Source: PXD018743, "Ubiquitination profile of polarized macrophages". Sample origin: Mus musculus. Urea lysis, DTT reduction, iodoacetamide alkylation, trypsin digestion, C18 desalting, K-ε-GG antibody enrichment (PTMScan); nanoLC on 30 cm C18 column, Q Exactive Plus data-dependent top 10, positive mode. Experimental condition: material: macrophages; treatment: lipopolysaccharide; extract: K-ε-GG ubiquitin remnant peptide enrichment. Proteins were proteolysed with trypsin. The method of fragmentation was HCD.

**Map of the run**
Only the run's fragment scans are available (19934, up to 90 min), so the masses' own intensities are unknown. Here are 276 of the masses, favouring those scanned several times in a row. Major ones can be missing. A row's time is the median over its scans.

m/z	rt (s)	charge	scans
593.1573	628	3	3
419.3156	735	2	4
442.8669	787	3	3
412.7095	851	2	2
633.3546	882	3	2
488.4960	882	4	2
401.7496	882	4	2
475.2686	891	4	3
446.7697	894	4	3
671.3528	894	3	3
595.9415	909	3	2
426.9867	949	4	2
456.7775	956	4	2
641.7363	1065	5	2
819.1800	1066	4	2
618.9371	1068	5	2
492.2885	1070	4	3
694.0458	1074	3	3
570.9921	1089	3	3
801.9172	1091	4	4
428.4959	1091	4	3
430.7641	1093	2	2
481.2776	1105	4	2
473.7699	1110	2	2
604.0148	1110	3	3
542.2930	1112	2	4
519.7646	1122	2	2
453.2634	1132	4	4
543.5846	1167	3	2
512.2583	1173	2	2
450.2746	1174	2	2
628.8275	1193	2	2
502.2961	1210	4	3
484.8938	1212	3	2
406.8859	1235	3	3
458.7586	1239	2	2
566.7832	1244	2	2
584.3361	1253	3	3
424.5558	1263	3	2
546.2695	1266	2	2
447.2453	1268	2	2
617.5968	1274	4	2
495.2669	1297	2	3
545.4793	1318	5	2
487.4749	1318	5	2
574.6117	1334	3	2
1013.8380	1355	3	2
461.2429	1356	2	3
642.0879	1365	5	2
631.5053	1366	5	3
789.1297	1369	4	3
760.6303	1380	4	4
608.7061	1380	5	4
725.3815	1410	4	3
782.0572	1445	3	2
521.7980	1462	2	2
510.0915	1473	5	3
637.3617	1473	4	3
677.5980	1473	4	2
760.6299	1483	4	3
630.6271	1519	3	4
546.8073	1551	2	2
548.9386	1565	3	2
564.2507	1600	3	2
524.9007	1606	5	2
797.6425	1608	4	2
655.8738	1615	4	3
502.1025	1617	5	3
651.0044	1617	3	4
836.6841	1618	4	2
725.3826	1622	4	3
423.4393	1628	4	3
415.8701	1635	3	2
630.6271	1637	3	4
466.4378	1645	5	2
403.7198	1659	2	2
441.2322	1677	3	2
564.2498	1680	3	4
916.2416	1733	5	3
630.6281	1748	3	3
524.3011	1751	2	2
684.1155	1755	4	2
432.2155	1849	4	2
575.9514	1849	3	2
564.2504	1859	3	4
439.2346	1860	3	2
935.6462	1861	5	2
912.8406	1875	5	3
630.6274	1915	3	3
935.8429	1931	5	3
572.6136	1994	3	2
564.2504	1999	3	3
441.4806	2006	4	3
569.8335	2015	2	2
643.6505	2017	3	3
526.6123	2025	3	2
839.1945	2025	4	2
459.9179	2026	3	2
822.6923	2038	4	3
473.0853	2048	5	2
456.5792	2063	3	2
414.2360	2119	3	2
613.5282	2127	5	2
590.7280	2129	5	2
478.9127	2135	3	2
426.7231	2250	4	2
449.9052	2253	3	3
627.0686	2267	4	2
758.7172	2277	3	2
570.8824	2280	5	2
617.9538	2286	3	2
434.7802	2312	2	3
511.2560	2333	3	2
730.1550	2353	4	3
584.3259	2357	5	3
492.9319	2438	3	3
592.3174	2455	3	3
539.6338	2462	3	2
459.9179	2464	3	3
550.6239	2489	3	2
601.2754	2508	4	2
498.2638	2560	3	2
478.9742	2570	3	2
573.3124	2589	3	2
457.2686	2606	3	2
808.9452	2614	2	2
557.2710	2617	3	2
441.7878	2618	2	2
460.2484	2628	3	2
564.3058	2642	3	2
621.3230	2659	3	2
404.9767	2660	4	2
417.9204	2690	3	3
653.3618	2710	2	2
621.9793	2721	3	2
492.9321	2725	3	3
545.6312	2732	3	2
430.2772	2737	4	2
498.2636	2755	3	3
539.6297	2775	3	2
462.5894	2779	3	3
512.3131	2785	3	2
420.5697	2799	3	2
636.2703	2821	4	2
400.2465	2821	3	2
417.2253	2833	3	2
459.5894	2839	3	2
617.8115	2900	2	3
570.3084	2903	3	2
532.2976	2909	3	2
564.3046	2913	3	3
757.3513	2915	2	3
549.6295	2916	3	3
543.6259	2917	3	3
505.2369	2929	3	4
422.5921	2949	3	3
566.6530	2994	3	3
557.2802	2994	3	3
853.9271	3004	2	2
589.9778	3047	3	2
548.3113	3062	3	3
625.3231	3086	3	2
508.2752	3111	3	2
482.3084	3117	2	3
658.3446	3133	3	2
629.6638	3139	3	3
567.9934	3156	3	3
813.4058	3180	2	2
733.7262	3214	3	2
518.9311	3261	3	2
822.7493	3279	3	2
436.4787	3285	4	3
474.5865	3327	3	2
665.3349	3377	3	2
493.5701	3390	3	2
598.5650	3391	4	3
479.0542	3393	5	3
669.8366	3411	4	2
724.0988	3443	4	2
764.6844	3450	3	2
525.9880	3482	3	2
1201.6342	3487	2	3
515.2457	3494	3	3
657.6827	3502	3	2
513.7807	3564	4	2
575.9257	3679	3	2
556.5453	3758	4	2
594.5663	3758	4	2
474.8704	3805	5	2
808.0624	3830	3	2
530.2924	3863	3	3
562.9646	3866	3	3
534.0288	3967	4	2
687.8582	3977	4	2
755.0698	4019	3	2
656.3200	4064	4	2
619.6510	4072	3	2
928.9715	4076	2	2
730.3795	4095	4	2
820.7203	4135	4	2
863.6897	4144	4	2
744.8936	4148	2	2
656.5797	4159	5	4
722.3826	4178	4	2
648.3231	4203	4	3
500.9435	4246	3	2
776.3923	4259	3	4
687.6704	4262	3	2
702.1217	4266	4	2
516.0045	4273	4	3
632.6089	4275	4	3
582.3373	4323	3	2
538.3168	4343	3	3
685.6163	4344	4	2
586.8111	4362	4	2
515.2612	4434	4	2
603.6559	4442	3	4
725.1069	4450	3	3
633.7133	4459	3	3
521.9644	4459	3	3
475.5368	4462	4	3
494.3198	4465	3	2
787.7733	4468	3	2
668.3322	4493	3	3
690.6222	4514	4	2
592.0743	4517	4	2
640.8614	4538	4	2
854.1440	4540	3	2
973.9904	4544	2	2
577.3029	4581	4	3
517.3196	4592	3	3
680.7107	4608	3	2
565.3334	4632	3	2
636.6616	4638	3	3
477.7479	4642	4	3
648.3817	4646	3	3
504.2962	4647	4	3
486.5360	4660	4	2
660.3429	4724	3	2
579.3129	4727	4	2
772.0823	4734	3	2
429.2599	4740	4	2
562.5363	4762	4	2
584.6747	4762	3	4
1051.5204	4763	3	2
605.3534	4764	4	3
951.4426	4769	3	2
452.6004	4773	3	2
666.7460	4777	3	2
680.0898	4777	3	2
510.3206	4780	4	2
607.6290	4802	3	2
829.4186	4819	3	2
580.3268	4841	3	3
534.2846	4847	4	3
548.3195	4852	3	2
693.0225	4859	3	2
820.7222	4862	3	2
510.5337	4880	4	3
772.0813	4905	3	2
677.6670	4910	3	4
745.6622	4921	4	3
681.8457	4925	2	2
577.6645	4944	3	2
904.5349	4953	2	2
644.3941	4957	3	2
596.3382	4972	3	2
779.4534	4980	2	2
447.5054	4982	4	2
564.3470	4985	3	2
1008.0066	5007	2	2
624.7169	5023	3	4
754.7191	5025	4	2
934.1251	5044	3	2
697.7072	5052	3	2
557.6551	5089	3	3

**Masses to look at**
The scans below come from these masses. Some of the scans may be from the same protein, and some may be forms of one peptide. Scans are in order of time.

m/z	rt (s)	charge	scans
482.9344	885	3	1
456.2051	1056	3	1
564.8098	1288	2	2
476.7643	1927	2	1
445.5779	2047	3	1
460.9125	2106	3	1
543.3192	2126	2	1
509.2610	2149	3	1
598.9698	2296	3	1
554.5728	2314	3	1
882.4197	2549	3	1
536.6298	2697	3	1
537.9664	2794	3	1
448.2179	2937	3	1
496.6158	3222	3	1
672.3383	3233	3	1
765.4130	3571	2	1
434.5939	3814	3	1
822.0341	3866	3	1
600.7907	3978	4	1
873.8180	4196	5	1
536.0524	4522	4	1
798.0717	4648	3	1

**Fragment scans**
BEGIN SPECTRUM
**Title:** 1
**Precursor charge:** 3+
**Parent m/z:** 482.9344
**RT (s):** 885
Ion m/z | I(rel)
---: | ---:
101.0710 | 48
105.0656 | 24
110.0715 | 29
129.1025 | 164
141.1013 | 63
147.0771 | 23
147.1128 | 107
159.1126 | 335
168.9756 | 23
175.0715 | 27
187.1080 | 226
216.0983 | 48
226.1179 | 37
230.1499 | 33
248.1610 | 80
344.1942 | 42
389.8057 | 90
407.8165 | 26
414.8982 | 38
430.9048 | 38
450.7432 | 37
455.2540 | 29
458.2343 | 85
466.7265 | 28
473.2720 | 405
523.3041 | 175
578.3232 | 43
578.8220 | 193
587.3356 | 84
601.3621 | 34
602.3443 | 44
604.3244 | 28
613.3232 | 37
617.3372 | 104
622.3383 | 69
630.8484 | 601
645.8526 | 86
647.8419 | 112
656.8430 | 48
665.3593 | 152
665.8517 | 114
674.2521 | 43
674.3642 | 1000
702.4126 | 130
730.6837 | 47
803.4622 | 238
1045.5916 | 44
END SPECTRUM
What each peak is: 147.1128 = y1 | 248.1610 = y2 | 473.2720 = y4 | 601.3621 = y5 | 702.4126 = y6 | 803.4622 = y7 | 1045.5916 = y8 | 523.3041 = y8++ | 587.3356 = y9++ | 630.8484 = y10++ | 674.3642 = y11++ | 187.1080 = b2 | 129.1025 = y1-H2O | 230.1499 = y2-H2O | 578.3232 = y9-H2O++ | 578.8220 = y9-NH3++ | 622.3383 = y10-NH3++ | 665.3593 = y11-H2O++ | 665.8517 = y11-NH3++ | 159.1126 = a2 | 147.0771 = int. SS-CO | 175.0715 = int. SS | 216.0983 = int. SQ | 226.1179 = int. PQ | 344.1942 = int. K[GG]T | 458.2343 = int. SQK[GG] | 101.0710 = immonium Q
Proposed peptide: VSSQK[GG]TTKPQTK (99%)
Protein: Phosphatidylinositol 4,5-bisphosphate 3-kinase catalytic subunit delta isoform (Pik3cd, O35904)

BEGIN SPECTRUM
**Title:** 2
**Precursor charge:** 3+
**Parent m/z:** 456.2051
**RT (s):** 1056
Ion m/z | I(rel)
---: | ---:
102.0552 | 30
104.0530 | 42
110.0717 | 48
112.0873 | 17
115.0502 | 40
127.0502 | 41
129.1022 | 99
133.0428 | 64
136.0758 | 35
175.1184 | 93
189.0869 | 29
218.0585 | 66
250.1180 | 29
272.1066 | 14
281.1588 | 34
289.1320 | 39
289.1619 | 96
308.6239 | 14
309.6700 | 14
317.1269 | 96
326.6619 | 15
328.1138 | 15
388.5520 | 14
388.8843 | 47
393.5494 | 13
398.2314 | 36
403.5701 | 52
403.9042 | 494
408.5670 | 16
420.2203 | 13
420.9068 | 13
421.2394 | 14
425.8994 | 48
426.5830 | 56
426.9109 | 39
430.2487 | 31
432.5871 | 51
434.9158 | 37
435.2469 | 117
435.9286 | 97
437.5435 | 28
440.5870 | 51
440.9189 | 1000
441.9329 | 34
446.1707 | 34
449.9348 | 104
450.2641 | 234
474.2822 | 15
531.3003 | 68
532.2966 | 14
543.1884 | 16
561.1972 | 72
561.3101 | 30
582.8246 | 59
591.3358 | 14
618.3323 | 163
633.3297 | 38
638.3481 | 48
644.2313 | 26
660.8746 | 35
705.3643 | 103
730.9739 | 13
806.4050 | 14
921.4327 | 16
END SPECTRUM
What each peak is: 175.1184 = y1 | 289.1619 = y2 | 531.3003 = y3 | 618.3323 = y4 | 309.6700 = y4++ | 705.3643 = y5 | 806.4050 = y6 | 921.4327 = y7 | 218.0585 = b2 | 317.1269 = b3 | 446.1707 = b4 | 561.1972 = b5 | 543.1884 = b5-H2O | 644.2313 = b6-H2O | 133.0428 = a1 | 289.1320 = a3 | 102.0552 = immonium E | 112.0873 = immonium R-NH3
Proposed peptide: C[Carbamidomethyl]GVEDTSSK[GG]NR (99%)
Protein: Programmed cell death 1 ligand 1 (Cd274, Q9EP73)

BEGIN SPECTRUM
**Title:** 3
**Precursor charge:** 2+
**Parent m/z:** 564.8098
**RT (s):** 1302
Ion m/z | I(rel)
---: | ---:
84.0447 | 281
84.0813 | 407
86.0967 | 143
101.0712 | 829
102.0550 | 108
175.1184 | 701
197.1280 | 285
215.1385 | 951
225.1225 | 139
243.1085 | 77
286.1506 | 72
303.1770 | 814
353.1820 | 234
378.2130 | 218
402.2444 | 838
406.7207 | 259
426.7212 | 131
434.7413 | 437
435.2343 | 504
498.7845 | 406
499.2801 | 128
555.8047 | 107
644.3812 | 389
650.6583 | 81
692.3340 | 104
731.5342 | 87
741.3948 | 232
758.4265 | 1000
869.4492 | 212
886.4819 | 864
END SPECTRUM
What each peak is: 175.1184 = y1 | 303.1770 = y2 | 402.2444 = y3 | 644.3812 = y4 | 758.4265 = y5 | 886.4819 = y6 | 286.1506 = y2-NH3 | 741.3948 = y5-NH3 | 869.4492 = y6-NH3 | 435.2343 = y6-NH3++ | 225.1225 = b2-H2O | 353.1820 = b3-H2O | 102.0550 = a1 | 215.1385 = a2 | 555.8047 = precursor-H2O++ | 243.1085 = int. QN | 84.0447 = immonium E-H2O | 86.0967 = immonium L/I | 101.0712 = immonium Q
Proposed peptide: ELQNK[GG]VQR (99%)
Protein: Cyclic AMP-responsive element-binding protein 3 (Creb3, Q61817)

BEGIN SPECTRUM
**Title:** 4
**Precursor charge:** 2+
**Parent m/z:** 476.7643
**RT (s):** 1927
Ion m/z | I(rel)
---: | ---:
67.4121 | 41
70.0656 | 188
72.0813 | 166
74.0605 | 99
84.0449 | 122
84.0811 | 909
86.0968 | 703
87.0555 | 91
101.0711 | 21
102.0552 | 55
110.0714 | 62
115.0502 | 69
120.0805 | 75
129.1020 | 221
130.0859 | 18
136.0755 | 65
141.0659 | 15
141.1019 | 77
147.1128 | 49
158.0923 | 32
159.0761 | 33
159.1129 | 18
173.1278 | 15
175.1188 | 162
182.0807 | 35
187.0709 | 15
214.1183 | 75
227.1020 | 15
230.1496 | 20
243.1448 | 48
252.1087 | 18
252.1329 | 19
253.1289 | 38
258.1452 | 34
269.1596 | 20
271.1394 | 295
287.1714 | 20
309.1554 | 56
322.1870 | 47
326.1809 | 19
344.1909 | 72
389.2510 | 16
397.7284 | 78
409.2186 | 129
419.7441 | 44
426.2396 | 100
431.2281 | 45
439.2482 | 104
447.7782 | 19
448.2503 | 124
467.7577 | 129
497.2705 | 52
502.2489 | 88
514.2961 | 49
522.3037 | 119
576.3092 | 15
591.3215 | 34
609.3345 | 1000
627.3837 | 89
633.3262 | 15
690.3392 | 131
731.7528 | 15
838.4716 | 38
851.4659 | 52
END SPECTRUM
What each peak is: 175.1188 = y1 | 322.1870 = y2 | 409.2186 = y3 | 522.3037 = y4 | 609.3345 = y5 | 851.4659 = y6 | 426.2396 = y6++ | 344.1909 = b2 | 431.2281 = b3 | 158.0923 = y1-NH3 | 591.3215 = y5-H2O | 326.1809 = b2-H2O | 74.0605 = a1 | 467.7577 = precursor-H2O++ | 86.0968 = immonium L/I | 120.0805 = immonium F
Proposed peptide: TK[GG]SLSFR (99%)
Protein: Eukaryotic translation initiation factor 3 subunit E (Eif3e, P60229)

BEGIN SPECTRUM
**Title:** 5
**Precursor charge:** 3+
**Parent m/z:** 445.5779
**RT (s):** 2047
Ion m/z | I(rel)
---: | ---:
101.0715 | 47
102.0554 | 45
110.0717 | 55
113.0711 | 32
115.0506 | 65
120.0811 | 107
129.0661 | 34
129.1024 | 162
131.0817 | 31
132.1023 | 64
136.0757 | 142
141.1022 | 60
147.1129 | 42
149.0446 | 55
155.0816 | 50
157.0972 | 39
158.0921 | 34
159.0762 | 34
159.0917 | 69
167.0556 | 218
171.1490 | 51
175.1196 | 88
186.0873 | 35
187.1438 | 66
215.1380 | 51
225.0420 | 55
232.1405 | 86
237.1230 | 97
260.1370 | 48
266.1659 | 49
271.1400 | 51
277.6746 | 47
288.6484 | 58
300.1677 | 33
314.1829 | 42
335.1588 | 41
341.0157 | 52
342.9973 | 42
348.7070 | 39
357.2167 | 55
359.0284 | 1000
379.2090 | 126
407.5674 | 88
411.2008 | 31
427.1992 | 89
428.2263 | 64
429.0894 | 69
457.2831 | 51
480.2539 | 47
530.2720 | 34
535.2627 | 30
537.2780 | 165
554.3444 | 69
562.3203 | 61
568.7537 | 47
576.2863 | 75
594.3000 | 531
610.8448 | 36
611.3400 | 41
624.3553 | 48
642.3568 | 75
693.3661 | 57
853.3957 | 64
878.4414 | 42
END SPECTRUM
What each peak is: 175.1196 = y1 | 232.1405 = y2 | 379.2090 = y3 | 480.2539 = y4 | 537.2780 = y5 | 594.3000 = y6 | 693.3661 = y7 | 878.4414 = y9 | 215.1380 = b2 | 457.2831 = b3 | 642.3568 = b5 | 158.0921 = y1-NH3 | 260.1370 = y5-H2O++ | 576.2863 = y6-H2O | 288.6484 = y6-H2O++ | 624.3553 = b5-H2O | 187.1438 = a2 | 428.2263 = int. K[GG]GQ | 101.0715 = immonium Q | 120.0811 = immonium F
Proposed peptide: LTK[GG]GQVGGTFGR (99%)
Protein: DNA polymerase alpha subunit B (Pola2, P33611)

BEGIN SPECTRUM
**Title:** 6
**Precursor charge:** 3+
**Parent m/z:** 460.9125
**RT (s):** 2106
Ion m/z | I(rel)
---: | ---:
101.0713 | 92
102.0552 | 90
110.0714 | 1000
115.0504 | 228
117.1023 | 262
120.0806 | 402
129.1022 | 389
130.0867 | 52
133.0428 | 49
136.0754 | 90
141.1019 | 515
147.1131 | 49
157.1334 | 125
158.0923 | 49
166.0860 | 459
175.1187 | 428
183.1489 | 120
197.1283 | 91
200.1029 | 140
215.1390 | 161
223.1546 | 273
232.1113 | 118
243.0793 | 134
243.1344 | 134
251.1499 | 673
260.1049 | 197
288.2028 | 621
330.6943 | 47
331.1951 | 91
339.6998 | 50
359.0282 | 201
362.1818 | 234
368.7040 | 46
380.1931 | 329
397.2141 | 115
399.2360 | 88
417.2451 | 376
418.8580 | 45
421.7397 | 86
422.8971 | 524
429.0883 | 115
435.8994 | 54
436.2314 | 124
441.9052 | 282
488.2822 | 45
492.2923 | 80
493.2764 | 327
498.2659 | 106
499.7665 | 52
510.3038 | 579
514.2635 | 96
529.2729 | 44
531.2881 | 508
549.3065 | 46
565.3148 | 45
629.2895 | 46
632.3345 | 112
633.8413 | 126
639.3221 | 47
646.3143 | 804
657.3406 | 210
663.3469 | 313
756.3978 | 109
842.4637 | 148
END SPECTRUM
What each peak is: 175.1187 = y1 | 288.2028 = y2 | 417.2451 = y3 | 531.2881 = y4 | 646.3143 = y5 | 251.1499 = b2 | 380.1931 = b3 | 493.2764 = b4 | 158.0923 = y1-NH3 | 399.2360 = y3-H2O | 514.2635 = y4-NH3 | 629.2895 = y5-NH3 | 362.1818 = b3-H2O | 223.1546 = a2 | 215.1390 = int. LE-CO | 243.1344 = int. LE | 102.0552 = immonium E | 110.0714 = immonium H
Proposed peptide: HLELK[GG]DNELR (99%)
Protein: Structural maintenance of chromosomes protein 5 (Smc5, Q8CG46)

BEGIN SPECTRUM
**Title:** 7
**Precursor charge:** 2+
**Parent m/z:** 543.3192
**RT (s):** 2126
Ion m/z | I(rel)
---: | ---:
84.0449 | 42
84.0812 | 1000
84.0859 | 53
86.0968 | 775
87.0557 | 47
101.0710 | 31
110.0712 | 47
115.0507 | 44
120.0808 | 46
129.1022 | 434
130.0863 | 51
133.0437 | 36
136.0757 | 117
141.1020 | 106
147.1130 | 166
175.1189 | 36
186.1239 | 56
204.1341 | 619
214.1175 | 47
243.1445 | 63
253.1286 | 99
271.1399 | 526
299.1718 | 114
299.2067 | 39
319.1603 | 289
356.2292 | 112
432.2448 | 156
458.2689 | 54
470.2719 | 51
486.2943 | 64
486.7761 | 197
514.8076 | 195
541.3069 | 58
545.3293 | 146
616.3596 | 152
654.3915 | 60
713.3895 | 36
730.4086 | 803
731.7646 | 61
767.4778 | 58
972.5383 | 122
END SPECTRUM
What each peak is: 147.1130 = y1 | 204.1341 = y2 | 319.1603 = y3 | 432.2448 = y4 | 545.3293 = y5 | 616.3596 = y6 | 730.4086 = y7 | 972.5383 = y8 | 486.7761 = y8++ | 356.2292 = b2 | 470.2719 = b3 | 541.3069 = b4 | 654.3915 = b5 | 767.4778 = b6 | 129.1022 = y1-H2O | 130.0863 = y1-NH3 | 186.1239 = y2-H2O | 713.3895 = y7-NH3 | 299.1718 = int. NAL | 84.0812 = immonium K-NH3 | 86.0968 = immonium L/I | 87.0557 = immonium N
Proposed peptide: LK[GG]NALLDGK (99%)
Protein: Toll-like receptor 4 (Tlr4, Q9QUK6)

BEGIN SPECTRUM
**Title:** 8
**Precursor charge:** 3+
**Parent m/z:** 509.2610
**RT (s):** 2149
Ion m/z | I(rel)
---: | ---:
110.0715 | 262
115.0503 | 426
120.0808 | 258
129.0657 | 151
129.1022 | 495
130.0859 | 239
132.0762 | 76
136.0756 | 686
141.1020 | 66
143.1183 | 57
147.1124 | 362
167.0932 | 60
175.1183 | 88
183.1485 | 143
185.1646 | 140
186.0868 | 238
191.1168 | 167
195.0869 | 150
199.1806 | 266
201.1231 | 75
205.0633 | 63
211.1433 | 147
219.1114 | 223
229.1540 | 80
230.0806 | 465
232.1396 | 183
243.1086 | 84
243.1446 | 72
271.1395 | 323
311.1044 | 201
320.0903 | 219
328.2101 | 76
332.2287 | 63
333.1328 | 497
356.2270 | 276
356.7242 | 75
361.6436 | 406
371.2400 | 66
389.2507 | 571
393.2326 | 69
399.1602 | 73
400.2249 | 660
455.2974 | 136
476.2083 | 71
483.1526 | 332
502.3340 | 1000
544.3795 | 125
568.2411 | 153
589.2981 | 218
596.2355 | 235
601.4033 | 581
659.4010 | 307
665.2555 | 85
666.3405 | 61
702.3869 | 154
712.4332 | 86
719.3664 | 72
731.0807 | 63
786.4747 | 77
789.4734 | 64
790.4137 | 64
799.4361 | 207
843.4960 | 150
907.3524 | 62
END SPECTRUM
What each peak is: 147.1124 = y1 | 389.2507 = y2 | 502.3340 = y3 | 601.4033 = y4 | 786.4747 = y6 | 843.4960 = y7 | 311.1044 = b2 | 483.1526 = b4 | 596.2355 = b5 | 129.1022 = y1-H2O | 130.0859 = y1-NH3 | 371.2400 = y2-H2O | 712.4332 = y5-NH3 | 356.7242 = y5-NH3++ | 665.2555 = b6-H2O | 907.3524 = b9-H2O | 568.2411 = a5 | 243.1086 = int. GGQ | 320.0903 = int. M[Oxidation]GD | 455.2974 = int. VLK[GG] | 136.0756 = immonium Y
Proposed peptide: YM[Oxidation]GDLSGGQVLK[GG]K (99%)
Protein: Heme oxygenase 2 (Hmox2, O70252)

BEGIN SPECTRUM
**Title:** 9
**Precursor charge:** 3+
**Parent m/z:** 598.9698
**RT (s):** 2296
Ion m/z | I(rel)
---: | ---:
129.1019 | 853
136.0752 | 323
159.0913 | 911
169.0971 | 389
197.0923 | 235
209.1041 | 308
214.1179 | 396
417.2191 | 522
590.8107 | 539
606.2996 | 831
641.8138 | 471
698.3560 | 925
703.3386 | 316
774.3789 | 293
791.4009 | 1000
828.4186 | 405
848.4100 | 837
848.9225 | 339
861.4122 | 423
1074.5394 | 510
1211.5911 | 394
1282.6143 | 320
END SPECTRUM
What each peak is: 417.2191 = y3 | 774.3789 = y5 | 861.4122 = y6 | 1074.5394 = y8 | 1211.5911 = y9 | 606.2996 = y9++ | 1282.6143 = y10 | 641.8138 = y10++ | 698.3560 = y11++ | 791.4009 = y12++ | 848.4100 = y13++ | 214.1179 = b2 | 197.0923 = b2-NH3 | 209.1041 = int. AH | 159.0913 = immonium W
Proposed peptide: VNWLAHNVSK[GG]DNRQ (99%)
Protein: Phosphatidylinositol 4,5-bisphosphate 3-kinase catalytic subunit delta isoform (Pik3cd, O35904)

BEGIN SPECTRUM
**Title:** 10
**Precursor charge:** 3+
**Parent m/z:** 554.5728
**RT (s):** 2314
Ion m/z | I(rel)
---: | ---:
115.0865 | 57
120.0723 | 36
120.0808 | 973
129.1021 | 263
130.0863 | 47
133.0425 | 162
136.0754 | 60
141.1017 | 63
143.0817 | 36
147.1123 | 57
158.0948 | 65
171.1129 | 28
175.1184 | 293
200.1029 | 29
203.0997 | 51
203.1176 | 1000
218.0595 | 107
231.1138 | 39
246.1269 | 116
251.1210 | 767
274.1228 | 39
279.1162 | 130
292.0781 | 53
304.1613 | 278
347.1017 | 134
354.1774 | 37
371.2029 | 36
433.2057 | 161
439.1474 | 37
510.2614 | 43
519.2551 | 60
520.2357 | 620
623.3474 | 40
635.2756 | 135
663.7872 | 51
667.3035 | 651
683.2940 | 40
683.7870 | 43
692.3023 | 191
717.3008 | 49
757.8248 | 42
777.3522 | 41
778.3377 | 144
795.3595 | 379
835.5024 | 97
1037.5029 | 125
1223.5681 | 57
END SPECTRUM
What each peak is: 175.1184 = y1 | 304.1613 = y2 | 433.2057 = y3 | 520.2357 = y4 | 667.3035 = y5 | 795.3595 = y6 | 1037.5029 = y7 | 519.2551 = y7++ | 1223.5681 = y9 | 692.3023 = y10++ | 757.8248 = y11++ | 279.1162 = b2 | 439.1474 = b3 | 158.0948 = y1-NH3 | 777.3522 = y6-H2O | 778.3377 = y6-NH3 | 683.2940 = y10-H2O++ | 683.7870 = y10-NH3++ | 251.1210 = a2 | 218.0595 = int. C[Carbamidomethyl]G | 292.0781 = int. MC[Carbamidomethyl] | 347.1017 = int. C[Carbamidomethyl]GE | 371.2029 = int. K[GG]Q | 120.0808 = immonium F | 133.0425 = immonium C(cam)
Proposed peptide: FMC[Carbamidomethyl]GEK[GG]QFSEER (99%)
Protein: Flap endonuclease 1 (Fen1, P39749)

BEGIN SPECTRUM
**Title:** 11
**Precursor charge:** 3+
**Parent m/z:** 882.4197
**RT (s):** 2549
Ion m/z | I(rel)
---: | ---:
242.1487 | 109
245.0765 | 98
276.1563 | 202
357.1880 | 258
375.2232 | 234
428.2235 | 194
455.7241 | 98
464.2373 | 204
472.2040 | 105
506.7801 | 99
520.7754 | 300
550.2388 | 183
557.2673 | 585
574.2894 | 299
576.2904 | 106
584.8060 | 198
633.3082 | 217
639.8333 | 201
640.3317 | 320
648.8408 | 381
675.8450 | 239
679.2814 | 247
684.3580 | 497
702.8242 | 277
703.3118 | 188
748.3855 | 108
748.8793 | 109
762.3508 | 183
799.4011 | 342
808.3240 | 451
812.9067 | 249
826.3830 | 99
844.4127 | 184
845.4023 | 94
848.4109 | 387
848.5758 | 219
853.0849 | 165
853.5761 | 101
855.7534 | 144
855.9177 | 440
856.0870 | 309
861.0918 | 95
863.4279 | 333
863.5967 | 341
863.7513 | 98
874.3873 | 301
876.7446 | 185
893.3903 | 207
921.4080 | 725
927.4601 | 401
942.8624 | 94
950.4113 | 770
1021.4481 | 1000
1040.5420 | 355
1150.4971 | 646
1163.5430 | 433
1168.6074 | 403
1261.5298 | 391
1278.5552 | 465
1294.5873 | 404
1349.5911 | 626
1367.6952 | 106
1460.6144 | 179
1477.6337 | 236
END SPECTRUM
What each peak is: 276.1563 = y2 | 375.2232 = y3 | 633.3082 = y5 | 762.3508 = y6 | 893.3903 = y7 | 950.4113 = y8 | 1021.4481 = y9 | 1150.4971 = y10 | 1278.5552 = y11 | 1349.5911 = y12 | 1477.6337 = y13 | 357.1880 = b3 | 428.2235 = b4 | 557.2673 = b5 | 799.4011 = b6 | 927.4601 = b7 | 464.2373 = b7++ | 1040.5420 = b8 | 520.7754 = b8++ | 1168.6074 = b9 | 584.8060 = b9++ | 648.8408 = b10++ | 1367.6952 = b11 | 684.3580 = b11++ | 748.3855 = b12++ | 812.9067 = b13++ | 848.4109 = b14++ | 1261.5298 = y11-NH3 | 1460.6144 = y13-NH3 | 455.7241 = b7-NH3++ | 576.2904 = b9-NH3++ | 639.8333 = b10-H2O++ | 640.3317 = b10-NH3++ | 675.8450 = b11-NH3++ | 876.7446 = precursor-NH3+++ | 242.1487 = int. QL
Proposed peptide: RAEAEK[GG]QLQQAQEAGMEEEVEK (99%)
Protein: Flap endonuclease 1 (Fen1, P39749)

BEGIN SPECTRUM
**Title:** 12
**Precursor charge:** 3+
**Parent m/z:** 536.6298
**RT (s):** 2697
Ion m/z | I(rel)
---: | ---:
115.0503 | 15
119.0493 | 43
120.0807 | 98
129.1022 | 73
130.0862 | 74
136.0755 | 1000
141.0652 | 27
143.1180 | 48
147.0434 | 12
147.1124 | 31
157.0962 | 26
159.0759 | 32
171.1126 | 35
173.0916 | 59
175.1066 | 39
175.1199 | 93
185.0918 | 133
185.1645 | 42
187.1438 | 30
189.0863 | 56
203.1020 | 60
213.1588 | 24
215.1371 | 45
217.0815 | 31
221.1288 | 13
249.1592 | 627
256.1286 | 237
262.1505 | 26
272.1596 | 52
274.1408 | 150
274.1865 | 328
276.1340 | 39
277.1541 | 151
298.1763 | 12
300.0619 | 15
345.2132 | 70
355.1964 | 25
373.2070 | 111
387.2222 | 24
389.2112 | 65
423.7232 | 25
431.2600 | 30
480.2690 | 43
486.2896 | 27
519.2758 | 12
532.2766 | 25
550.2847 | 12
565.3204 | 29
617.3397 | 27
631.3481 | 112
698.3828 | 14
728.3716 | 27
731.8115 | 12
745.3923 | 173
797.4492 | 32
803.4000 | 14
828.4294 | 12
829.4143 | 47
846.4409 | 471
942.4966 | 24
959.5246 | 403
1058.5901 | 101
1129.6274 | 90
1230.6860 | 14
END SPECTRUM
What each peak is: 175.1199 = y1 | 274.1865 = y2 | 389.2112 = y3 | 631.3481 = y4 | 745.3923 = y5 | 846.4409 = y6 | 423.7232 = y6++ | 959.5246 = y7 | 480.2690 = y7++ | 1058.5901 = y8 | 1129.6274 = y9 | 565.3204 = y9++ | 1230.6860 = y10 | 277.1541 = b2 | 550.2847 = b5 | 728.3716 = y5-NH3 | 828.4294 = y6-H2O | 829.4143 = y6-NH3 | 942.4966 = y7-NH3 | 532.2766 = b5-H2O | 249.1592 = a2 | 143.1180 = int. AV-CO | 171.1126 = int. AV | 173.0916 = int. TA | 175.1066 = int. TT-CO | 185.0918 = int. TT-H2O | 185.1645 = int. VI-CO | 187.1438 = int. LT-CO | 203.1020 = int. TT | 213.1588 = int. VI | 215.1371 = int. LT | 256.1286 = int. TTA-H2O | 272.1596 = int. TAV | 274.1408 = int. TTA | 373.2070 = int. TTAV | 387.2222 = int. LTTA | 136.0755 = immonium Y
Proposed peptide: YLTTAVITNK[GG]DVR (99%)
Protein: Eukaryotic translation initiation factor 3 subunit E (Eif3e, P60229)

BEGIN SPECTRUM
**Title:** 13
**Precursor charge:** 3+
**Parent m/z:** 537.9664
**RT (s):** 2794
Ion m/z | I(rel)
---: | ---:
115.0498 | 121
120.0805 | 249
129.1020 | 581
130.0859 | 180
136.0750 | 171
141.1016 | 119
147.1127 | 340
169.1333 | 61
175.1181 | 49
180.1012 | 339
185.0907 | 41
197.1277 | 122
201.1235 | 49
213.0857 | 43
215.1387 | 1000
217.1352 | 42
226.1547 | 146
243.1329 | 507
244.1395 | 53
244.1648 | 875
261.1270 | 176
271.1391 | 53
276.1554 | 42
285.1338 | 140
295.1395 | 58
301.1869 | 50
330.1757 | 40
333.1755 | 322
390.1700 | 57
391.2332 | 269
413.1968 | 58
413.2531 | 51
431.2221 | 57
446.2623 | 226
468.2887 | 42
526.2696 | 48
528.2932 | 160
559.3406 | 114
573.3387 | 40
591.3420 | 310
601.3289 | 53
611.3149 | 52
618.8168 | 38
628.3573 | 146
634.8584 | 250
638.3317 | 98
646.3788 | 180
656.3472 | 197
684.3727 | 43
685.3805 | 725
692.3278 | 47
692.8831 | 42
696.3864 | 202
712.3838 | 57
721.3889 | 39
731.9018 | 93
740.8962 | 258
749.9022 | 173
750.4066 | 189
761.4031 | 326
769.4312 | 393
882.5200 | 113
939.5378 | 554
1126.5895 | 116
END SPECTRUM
What each peak is: 147.1127 = y1 | 244.1648 = y2 | 391.2332 = y3 | 528.2932 = y4 | 656.3472 = y5 | 769.4312 = y6 | 882.5200 = y7 | 939.5378 = y8 | 591.3420 = y9++ | 634.8584 = y10++ | 685.3805 = y11++ | 749.9022 = y12++ | 243.1329 = b2 | 129.1020 = y1-H2O | 130.0859 = y1-NH3 | 226.1547 = y2-H2O | 740.8962 = y12-H2O++ | 413.1968 = b4-H2O | 215.1387 = a2 | 285.1338 = int. HF | 330.1757 = int. SK[GG] | 413.2531 = int. K[GG]GI | 431.2221 = int. TSK[GG] | 120.0805 = immonium F | 750.4066 = y12++ iso1
Proposed peptide: IETSK[GG]GILQHFPK (99%)
Protein: Toll-like receptor 4 (Tlr4, Q9QUK6)

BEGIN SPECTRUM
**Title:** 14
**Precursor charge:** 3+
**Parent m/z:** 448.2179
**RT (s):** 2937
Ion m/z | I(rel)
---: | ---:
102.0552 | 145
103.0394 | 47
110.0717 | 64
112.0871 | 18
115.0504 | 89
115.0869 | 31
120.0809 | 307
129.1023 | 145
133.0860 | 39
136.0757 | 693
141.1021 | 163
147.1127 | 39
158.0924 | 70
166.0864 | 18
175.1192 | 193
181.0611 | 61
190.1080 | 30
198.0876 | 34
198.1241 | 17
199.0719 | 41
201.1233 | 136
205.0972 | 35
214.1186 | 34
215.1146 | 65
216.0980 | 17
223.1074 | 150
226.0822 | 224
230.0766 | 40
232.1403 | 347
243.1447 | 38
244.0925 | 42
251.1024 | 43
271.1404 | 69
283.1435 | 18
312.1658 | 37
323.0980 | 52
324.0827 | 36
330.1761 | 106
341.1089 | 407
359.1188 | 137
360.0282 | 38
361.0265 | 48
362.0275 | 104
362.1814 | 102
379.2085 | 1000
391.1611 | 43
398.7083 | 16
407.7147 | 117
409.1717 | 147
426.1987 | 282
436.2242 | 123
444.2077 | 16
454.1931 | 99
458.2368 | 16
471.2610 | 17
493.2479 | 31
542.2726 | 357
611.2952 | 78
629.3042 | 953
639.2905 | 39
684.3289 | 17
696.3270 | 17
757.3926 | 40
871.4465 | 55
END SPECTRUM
What each peak is: 175.1192 = y1 | 232.1403 = y2 | 379.2085 = y3 | 190.1080 = y3++ | 542.2726 = y4 | 629.3042 = y5 | 871.4465 = y6 | 436.2242 = y6++ | 244.0925 = b2 | 359.1188 = b3 | 158.0924 = y1-NH3 | 215.1146 = y2-NH3 | 362.1814 = y3-NH3 | 611.2952 = y5-H2O | 226.0822 = b2-H2O | 341.1089 = b3-H2O | 454.1931 = b4-H2O | 696.3270 = b5-H2O | 102.0552 = a1 | 216.0980 = a2 | 205.0972 = int. FG | 223.1074 = int. SY-CO | 230.0766 = int. ND | 251.1024 = int. SY | 312.1658 = int. K[GG]S-H2O | 330.1761 = int. K[GG]S | 112.0871 = immonium R-NH3 | 120.0809 = immonium F | 136.0757 = immonium Y
Proposed peptide: ENDIK[GG]SYFGR (99%)
Protein: Flap endonuclease 1 (Fen1, P39749)

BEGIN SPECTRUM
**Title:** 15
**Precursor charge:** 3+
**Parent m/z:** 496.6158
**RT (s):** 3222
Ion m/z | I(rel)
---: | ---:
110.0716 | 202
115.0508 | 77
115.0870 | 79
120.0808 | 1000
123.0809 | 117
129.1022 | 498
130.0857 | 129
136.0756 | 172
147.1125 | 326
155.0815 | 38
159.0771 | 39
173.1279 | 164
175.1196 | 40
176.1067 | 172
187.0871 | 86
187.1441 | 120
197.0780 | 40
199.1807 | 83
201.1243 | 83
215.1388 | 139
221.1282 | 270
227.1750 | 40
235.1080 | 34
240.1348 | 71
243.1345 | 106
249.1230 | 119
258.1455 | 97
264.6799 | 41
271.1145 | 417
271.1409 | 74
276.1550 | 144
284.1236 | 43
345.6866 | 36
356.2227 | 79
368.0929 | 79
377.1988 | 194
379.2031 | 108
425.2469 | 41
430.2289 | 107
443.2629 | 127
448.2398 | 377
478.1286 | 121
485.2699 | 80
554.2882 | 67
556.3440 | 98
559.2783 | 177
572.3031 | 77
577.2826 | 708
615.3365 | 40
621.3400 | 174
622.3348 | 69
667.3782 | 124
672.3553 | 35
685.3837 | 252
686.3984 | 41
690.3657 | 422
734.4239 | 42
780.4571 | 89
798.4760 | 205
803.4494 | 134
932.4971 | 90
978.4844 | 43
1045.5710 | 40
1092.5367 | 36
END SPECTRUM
What each peak is: 147.1125 = y1 | 276.1550 = y2 | 377.1988 = y3 | 448.2398 = y4 | 577.2826 = y5 | 690.3657 = y6 | 345.6866 = y6++ | 803.4494 = y7 | 932.4971 = y8 | 1045.5710 = y9 | 201.1243 = b2 | 443.2629 = b3 | 556.3440 = b4 | 685.3837 = b5 | 798.4760 = b6 | 129.1022 = y1-H2O | 130.0857 = y1-NH3 | 258.1455 = y2-H2O | 430.2289 = y4-H2O | 672.3553 = y6-H2O | 425.2469 = b3-H2O | 667.3782 = b5-H2O | 780.4571 = b6-H2O | 173.1279 = a2 | 199.1807 = int. LL-CO | 215.1388 = int. IE-CO | 227.1750 = int. LL | 243.1345 = int. IE | 485.2699 = int. K[GG]IE | 572.3031 = int. SK[GG]IE
Proposed peptide: LSK[GG]IELLEATEK (99%)
Protein: Structural maintenance of chromosomes protein 5 (Smc5, Q8CG46)

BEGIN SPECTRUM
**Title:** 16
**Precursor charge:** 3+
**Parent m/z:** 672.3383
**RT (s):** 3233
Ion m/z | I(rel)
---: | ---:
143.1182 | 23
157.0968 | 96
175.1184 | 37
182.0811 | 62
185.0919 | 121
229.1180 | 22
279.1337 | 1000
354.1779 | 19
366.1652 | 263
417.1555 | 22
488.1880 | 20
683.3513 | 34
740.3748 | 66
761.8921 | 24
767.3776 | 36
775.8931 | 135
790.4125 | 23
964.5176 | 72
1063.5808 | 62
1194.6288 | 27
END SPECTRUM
What each peak is: 182.0811 = y1 | 279.1337 = y2 | 366.1652 = y3 | 229.1180 = b2 | 964.5176 = b8 | 1063.5808 = b9 | 1194.6288 = b10 | 683.3513 = b12++ | 740.3748 = b13++ | 775.8931 = b14++ | 767.3776 = b14-NH3++ | 157.0968 = int. SP-CO | 185.0919 = int. SP | 417.1555 = int. MGNN
Proposed peptide: IDSK[GG]LGHVVMGNNAVSPY (99%)
Protein: Eukaryotic translation initiation factor 3 subunit E (Eif3e, P60229)

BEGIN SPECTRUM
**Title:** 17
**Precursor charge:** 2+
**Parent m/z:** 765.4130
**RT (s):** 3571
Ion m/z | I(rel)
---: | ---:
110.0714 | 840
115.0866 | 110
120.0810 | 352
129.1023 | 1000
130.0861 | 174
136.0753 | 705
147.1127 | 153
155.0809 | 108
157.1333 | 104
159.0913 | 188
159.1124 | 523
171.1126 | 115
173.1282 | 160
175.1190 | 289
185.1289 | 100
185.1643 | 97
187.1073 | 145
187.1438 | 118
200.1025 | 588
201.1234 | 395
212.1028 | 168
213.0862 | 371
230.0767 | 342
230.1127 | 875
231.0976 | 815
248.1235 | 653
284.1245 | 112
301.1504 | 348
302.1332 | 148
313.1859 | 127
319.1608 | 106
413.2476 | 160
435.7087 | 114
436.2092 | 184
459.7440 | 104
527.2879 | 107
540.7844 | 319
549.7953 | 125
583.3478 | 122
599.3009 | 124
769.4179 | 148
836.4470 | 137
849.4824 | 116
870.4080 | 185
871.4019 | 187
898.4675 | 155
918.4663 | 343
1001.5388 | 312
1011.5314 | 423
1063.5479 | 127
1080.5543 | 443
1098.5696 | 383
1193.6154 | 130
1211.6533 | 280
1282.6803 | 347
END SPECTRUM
What each peak is: 248.1235 = y2 | 319.1608 = y3 | 171.1126 = b2 | 413.2476 = b3 | 527.2879 = b5 | 769.4179 = b7 | 898.4675 = b8 | 1011.5314 = b9 | 1098.5696 = b10 | 549.7953 = b10++ | 1211.6533 = b11 | 1282.6803 = b12 | 230.1127 = y2-H2O | 231.0976 = y2-NH3 | 301.1504 = y3-H2O | 302.1332 = y3-NH3 | 1080.5543 = b10-H2O | 540.7844 = b10-H2O++ | 313.1859 = int. LAQ
Proposed peptide: LGK[GG]GGLEELSLAQT (99%)
Protein: H(+)/Cl(-) exchange transporter 7 (Clcn7, O70496)

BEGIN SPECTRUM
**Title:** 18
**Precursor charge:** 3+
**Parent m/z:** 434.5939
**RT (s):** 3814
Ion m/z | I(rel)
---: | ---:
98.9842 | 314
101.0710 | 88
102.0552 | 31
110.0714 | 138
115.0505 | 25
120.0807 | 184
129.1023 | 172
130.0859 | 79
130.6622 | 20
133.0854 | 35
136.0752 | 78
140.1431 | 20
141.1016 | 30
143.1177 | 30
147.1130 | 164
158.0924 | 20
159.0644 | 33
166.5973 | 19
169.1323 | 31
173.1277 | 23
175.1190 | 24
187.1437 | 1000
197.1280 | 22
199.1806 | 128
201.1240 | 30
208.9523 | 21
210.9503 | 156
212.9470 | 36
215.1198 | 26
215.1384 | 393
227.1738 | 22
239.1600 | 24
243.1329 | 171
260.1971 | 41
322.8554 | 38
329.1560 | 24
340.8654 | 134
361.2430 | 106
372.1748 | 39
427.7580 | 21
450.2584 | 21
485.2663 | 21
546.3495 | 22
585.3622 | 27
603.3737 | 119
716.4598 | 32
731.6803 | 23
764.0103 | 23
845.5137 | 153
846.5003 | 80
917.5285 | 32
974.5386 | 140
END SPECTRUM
What each peak is: 147.1130 = y1 | 260.1971 = y2 | 361.2430 = y3 | 603.3737 = y4 | 716.4598 = y5 | 845.5137 = y6 | 974.5386 = y7 | 215.1384 = b2 | 129.1023 = y1-H2O | 130.0859 = y1-NH3 | 585.3622 = y4-H2O | 197.1280 = b2-H2O | 187.1437 = a2 | 199.1806 = int. LI-CO | 227.1738 = int. LI | 243.1329 = int. IE | 372.1748 = int. IEE | 485.2663 = int. ELK[GG] | 102.0552 = immonium E
Proposed peptide: TLIEELK[GG]TLK (99%)
Protein: Cyclic AMP-dependent transcription factor ATF-1 (Atf1, P81269)

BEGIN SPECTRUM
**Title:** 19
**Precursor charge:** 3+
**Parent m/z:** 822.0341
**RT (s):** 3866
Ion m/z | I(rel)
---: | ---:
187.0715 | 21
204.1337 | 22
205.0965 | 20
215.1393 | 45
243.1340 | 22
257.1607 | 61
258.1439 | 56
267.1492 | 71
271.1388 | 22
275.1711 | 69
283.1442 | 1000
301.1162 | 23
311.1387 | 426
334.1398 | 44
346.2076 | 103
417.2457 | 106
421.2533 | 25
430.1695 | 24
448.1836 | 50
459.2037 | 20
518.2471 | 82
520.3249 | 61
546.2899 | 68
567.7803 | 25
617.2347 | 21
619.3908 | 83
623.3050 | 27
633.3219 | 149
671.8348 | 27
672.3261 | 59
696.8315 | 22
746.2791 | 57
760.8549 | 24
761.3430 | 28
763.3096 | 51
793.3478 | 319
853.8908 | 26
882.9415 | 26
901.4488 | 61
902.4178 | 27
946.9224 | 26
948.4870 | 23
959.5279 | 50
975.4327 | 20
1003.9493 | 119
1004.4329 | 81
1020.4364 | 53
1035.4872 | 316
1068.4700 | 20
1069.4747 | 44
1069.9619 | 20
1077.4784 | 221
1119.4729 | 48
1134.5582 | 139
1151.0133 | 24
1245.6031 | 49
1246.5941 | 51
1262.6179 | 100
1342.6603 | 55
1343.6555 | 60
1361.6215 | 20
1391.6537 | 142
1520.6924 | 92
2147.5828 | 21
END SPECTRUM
What each peak is: 275.1711 = y2 | 346.2076 = y3 | 417.2457 = y4 | 546.2899 = y5 | 633.3219 = y6 | 793.3478 = y7 | 1035.4872 = y8 | 518.2471 = y8++ | 1134.5582 = y9 | 567.7803 = y9++ | 1262.6179 = y10 | 1391.6537 = y11 | 1520.6924 = y12 | 760.8549 = y12++ | 853.8908 = y13++ | 975.4327 = y15++ | 1003.9493 = y16++ | 1077.4784 = y17++ | 1151.0133 = y18++ | 311.1387 = b2 | 257.1607 = y2-H2O | 258.1439 = y2-NH3 | 623.3050 = y10-NH3++ | 1068.4700 = y17-H2O++ | 283.1442 = a2 | 187.0715 = int. GE | 205.0965 = int. FG | 271.1388 = int. AAQ | 301.1162 = int. GEN | 334.1398 = int. FGE | 430.1695 = int. ENW | 448.1836 = int. FGEN
Proposed peptide: YFFGENWEEQVK[GG]C[Carbamidomethyl]SEAAQK (99%)
Protein: Heme oxygenase 2 (Hmox2, O70252)

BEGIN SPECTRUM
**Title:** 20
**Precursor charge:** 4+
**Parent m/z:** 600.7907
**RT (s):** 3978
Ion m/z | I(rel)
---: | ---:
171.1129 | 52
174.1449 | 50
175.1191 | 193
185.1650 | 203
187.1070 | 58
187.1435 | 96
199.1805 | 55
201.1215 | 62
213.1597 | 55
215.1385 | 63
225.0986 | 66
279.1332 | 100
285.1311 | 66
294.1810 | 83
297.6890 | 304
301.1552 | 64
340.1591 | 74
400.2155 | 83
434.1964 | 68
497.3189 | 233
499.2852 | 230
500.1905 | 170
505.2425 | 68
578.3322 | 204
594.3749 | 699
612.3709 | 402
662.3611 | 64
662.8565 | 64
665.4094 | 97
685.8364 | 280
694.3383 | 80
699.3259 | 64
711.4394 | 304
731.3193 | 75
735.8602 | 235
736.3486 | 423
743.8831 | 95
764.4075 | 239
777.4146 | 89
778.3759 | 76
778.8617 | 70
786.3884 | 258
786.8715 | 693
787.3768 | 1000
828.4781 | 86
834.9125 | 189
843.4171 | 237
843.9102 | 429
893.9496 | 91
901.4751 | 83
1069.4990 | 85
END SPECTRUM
What each peak is: nothing assigned
Proposed peptide: unidentified

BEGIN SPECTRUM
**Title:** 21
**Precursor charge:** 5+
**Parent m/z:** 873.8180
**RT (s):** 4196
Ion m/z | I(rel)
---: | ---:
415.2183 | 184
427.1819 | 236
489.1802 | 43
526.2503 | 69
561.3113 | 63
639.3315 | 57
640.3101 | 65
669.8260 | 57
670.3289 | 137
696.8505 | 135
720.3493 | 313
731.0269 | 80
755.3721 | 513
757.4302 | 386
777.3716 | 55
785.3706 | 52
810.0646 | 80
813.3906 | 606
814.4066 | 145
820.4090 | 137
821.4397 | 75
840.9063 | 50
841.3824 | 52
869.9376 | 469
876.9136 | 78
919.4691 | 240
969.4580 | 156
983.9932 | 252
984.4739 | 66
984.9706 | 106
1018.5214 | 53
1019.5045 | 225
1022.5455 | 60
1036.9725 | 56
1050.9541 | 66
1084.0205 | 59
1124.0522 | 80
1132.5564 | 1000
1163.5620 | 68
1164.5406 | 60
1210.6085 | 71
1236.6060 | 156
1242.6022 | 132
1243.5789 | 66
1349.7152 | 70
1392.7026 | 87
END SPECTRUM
What each peak is: 561.3113 = y4 | 757.4302 = y6 | 1022.5455 = y8 | 669.8260 = y11++ | 720.3493 = y12++ | 813.3906 = y13++ | 869.9376 = y14++ | 919.4691 = y15++ | 983.9932 = y16++ | 1019.5045 = y17++ | 1084.0205 = y18++ | 1132.5564 = y19++ | 755.3721 = y19+++ | 1242.6022 = y21++ | 415.2183 = b4 | 640.3101 = b12++ | 1392.7026 = b13 | 696.8505 = b13++ | 840.9063 = b15++ | 969.4580 = b18++ | 1124.0522 = y19-NH3++ | 427.1819 = int. PEAE | 526.2503 = int. PEAEV | 639.3315 = int. PEAEVI | 670.3289 = y11++ iso1
Proposed peptide: ISVDPATSEHELIC[Carbamidomethyl]QAEGYPEAEVIWTNSDHQPVSGK[GG]R at M+1 (90%)
Protein: Programmed cell death 1 ligand 1 (Cd274, Q9EP73)

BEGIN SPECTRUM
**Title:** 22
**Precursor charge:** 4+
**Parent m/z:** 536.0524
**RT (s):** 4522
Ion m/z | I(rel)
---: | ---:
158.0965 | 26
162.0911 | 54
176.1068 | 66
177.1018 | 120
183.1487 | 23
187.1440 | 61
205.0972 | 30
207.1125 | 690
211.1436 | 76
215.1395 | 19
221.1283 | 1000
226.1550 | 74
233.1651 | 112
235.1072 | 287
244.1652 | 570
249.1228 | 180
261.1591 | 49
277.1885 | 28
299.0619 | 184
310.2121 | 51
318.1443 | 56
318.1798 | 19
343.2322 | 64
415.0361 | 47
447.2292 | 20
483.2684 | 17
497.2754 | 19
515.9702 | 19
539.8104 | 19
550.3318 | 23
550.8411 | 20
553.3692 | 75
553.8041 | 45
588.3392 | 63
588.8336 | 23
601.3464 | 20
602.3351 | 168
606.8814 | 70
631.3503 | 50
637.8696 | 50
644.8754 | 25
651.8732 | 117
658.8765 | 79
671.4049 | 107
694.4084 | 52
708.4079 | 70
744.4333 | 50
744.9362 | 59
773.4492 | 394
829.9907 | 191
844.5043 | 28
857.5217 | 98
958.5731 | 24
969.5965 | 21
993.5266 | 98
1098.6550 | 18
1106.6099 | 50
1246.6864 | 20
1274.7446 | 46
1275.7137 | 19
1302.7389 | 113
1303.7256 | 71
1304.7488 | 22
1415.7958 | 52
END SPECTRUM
What each peak is: 244.1652 = y2 | 343.2322 = y3 | 553.3692 = y5 | 277.1885 = y5++ | 844.5043 = y8 | 606.8814 = y11++ | 671.4049 = y12++ | 744.9362 = y13++ | 773.4492 = y14++ | 515.9702 = y14+++ | 829.9907 = y15++ | 249.1228 = b2 | 226.1550 = y2-H2O | 318.1443 = b3-H2O | 221.1283 = a2 | 177.1018 = int. GF-CO | 183.1487 = int. PL-CO | 205.0972 = int. GF | 207.1125 = int. FS-CO | 211.1436 = int. PL | 233.1651 = int. FL-CO | 235.1072 = int. FS | 261.1591 = int. FL | 310.2121 = int. PLV | 318.1798 = int. FLG | 601.3464 = int. PGHPLV
Proposed peptide: TFSFLGFEIVRPGHPLVPK (99%)
Protein: Ornithine decarboxylase antizyme 1 (Oaz1, P54369)

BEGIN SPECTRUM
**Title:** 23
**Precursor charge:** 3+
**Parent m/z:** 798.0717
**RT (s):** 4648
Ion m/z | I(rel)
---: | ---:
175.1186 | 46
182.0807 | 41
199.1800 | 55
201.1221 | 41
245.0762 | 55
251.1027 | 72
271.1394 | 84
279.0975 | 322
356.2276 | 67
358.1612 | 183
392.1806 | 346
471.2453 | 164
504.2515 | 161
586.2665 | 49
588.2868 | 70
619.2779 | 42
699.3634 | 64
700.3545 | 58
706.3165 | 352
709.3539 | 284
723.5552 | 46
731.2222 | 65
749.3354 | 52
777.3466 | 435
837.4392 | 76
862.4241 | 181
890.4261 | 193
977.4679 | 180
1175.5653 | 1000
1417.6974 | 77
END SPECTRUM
What each peak is: 175.1186 = y1 | 504.2515 = y4 | 619.2779 = y5 | 706.3165 = y6 | 777.3466 = y7 | 890.4261 = y8 | 977.4679 = y9 | 1175.5653 = y11 | 588.2868 = y11++ | 1417.6974 = y12 | 709.3539 = y12++ | 279.0975 = b2 | 392.1806 = b3 | 749.3354 = b6 | 862.4241 = b7 | 700.3545 = y12-H2O++ | 699.3634 = b11-H2O++ | 251.1027 = a2 | 201.1221 = int. SL | 245.0762 = int. DE | 356.2276 = int. IK[GG] | 358.1612 = int. LDE | 471.2453 = int. LLDE
Proposed peptide: YDLLDELIK[GG]PTSLASDNSQR (99%)
Protein: E3 SUMO-protein ligase PIAS1 (Pias1, O88907)

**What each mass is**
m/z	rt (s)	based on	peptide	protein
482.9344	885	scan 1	VSSQK[GG]TTKPQTK	Pik3cd
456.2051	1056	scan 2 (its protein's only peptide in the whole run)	C[Carbamidomethyl]GVEDTSSK[GG]NR	Cd274 (rests on one peptide)
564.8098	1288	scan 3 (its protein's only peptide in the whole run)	ELQNK[GG]VQR	Creb3 (rests on one peptide)
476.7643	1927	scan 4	TK[GG]SLSFR	Eif3e
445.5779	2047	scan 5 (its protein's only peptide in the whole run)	LTK[GG]GQVGGTFGR	Pola2 (rests on one peptide)
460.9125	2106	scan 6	HLELK[GG]DNELR	Smc5
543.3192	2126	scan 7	LK[GG]NALLDGK	Tlr4
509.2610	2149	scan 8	YM[Oxidation]GDLSGGQVLK[GG]K	Hmox2
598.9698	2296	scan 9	VNWLAHNVSK[GG]DNRQ	Pik3cd
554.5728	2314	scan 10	FMC[Carbamidomethyl]GEK[GG]QFSEER	Fen1
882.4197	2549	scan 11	RAEAEK[GG]QLQQAQEAGMEEEVEK	Fen1
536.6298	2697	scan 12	YLTTAVITNK[GG]DVR	Eif3e
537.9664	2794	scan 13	IETSK[GG]GILQHFPK	Tlr4
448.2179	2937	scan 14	ENDIK[GG]SYFGR	Fen1
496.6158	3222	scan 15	LSK[GG]IELLEATEK	Smc5
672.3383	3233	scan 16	IDSK[GG]LGHVVMGNNAVSPY	Eif3e
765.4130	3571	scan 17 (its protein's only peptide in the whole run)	LGK[GG]GGLEELSLAQT	Clcn7 (rests on one peptide)
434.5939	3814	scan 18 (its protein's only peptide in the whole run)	TLIEELK[GG]TLK	Atf1 (rests on one peptide)
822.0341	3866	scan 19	YFFGENWEEQVK[GG]C[Carbamidomethyl]SEAAQK	Hmox2
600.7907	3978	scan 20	unlabelled	-
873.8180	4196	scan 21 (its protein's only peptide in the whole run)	ISVDPATSEHELIC[Carbamidomethyl]QAEGYPEAEVIWTNSDHQPVSGK[GG]R at M+1	Cd274 (rests on one peptide)
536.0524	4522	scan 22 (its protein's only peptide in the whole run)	TFSFLGFEIVRPGHPLVPK	Oaz1 (rests on one peptide)
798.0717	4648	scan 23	YDLLDELIK[GG]PTSLASDNSQR	Pias1

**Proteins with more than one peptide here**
- Scans 1 and 9: 2 peptides of Phosphatidylinositol 4,5-bisphosphate 3-kinase catalytic subunit delta isoform (Pik3cd, O35904). These scans cover residues 700-711 and 1030-1043 of its 1043 residues.
- Scans 2 and 21: 2 peptides of Programmed cell death 1 ligand 1 (Cd274, Q9EP73). These scans cover residues 141-178 and 272-282 of its 290 residues.
- Scans 4, 12 and 16: 3 peptides of Eukaryotic translation initiation factor 3 subunit E (Eif3e, P60229). These scans cover residues 256-268, 384-401 and 408-414 of its 445 residues.
- Scans 6 and 15: 2 peptides of Structural maintenance of chromosomes protein 5 (Smc5, Q8CG46). These scans cover residues 190-201 and 682-691 of its 1101 residues.
- Scans 7 and 13: 2 peptides of Toll-like receptor 4 (Tlr4, Q9QUK6). These scans cover residues 554-566 and 809-817 of its 835 residues.
- Scans 8 and 19: 2 peptides of Heme oxygenase 2 (Hmox2, O70252). These scans cover residues 114-132 and 156-168 of its 315 residues.
- Scans 10, 11 and 14: 3 peptides of Flap endonuclease 1 (Fen1, P39749). These scans cover residues 20-29, 102-123 and 307-318 of its 378 residues.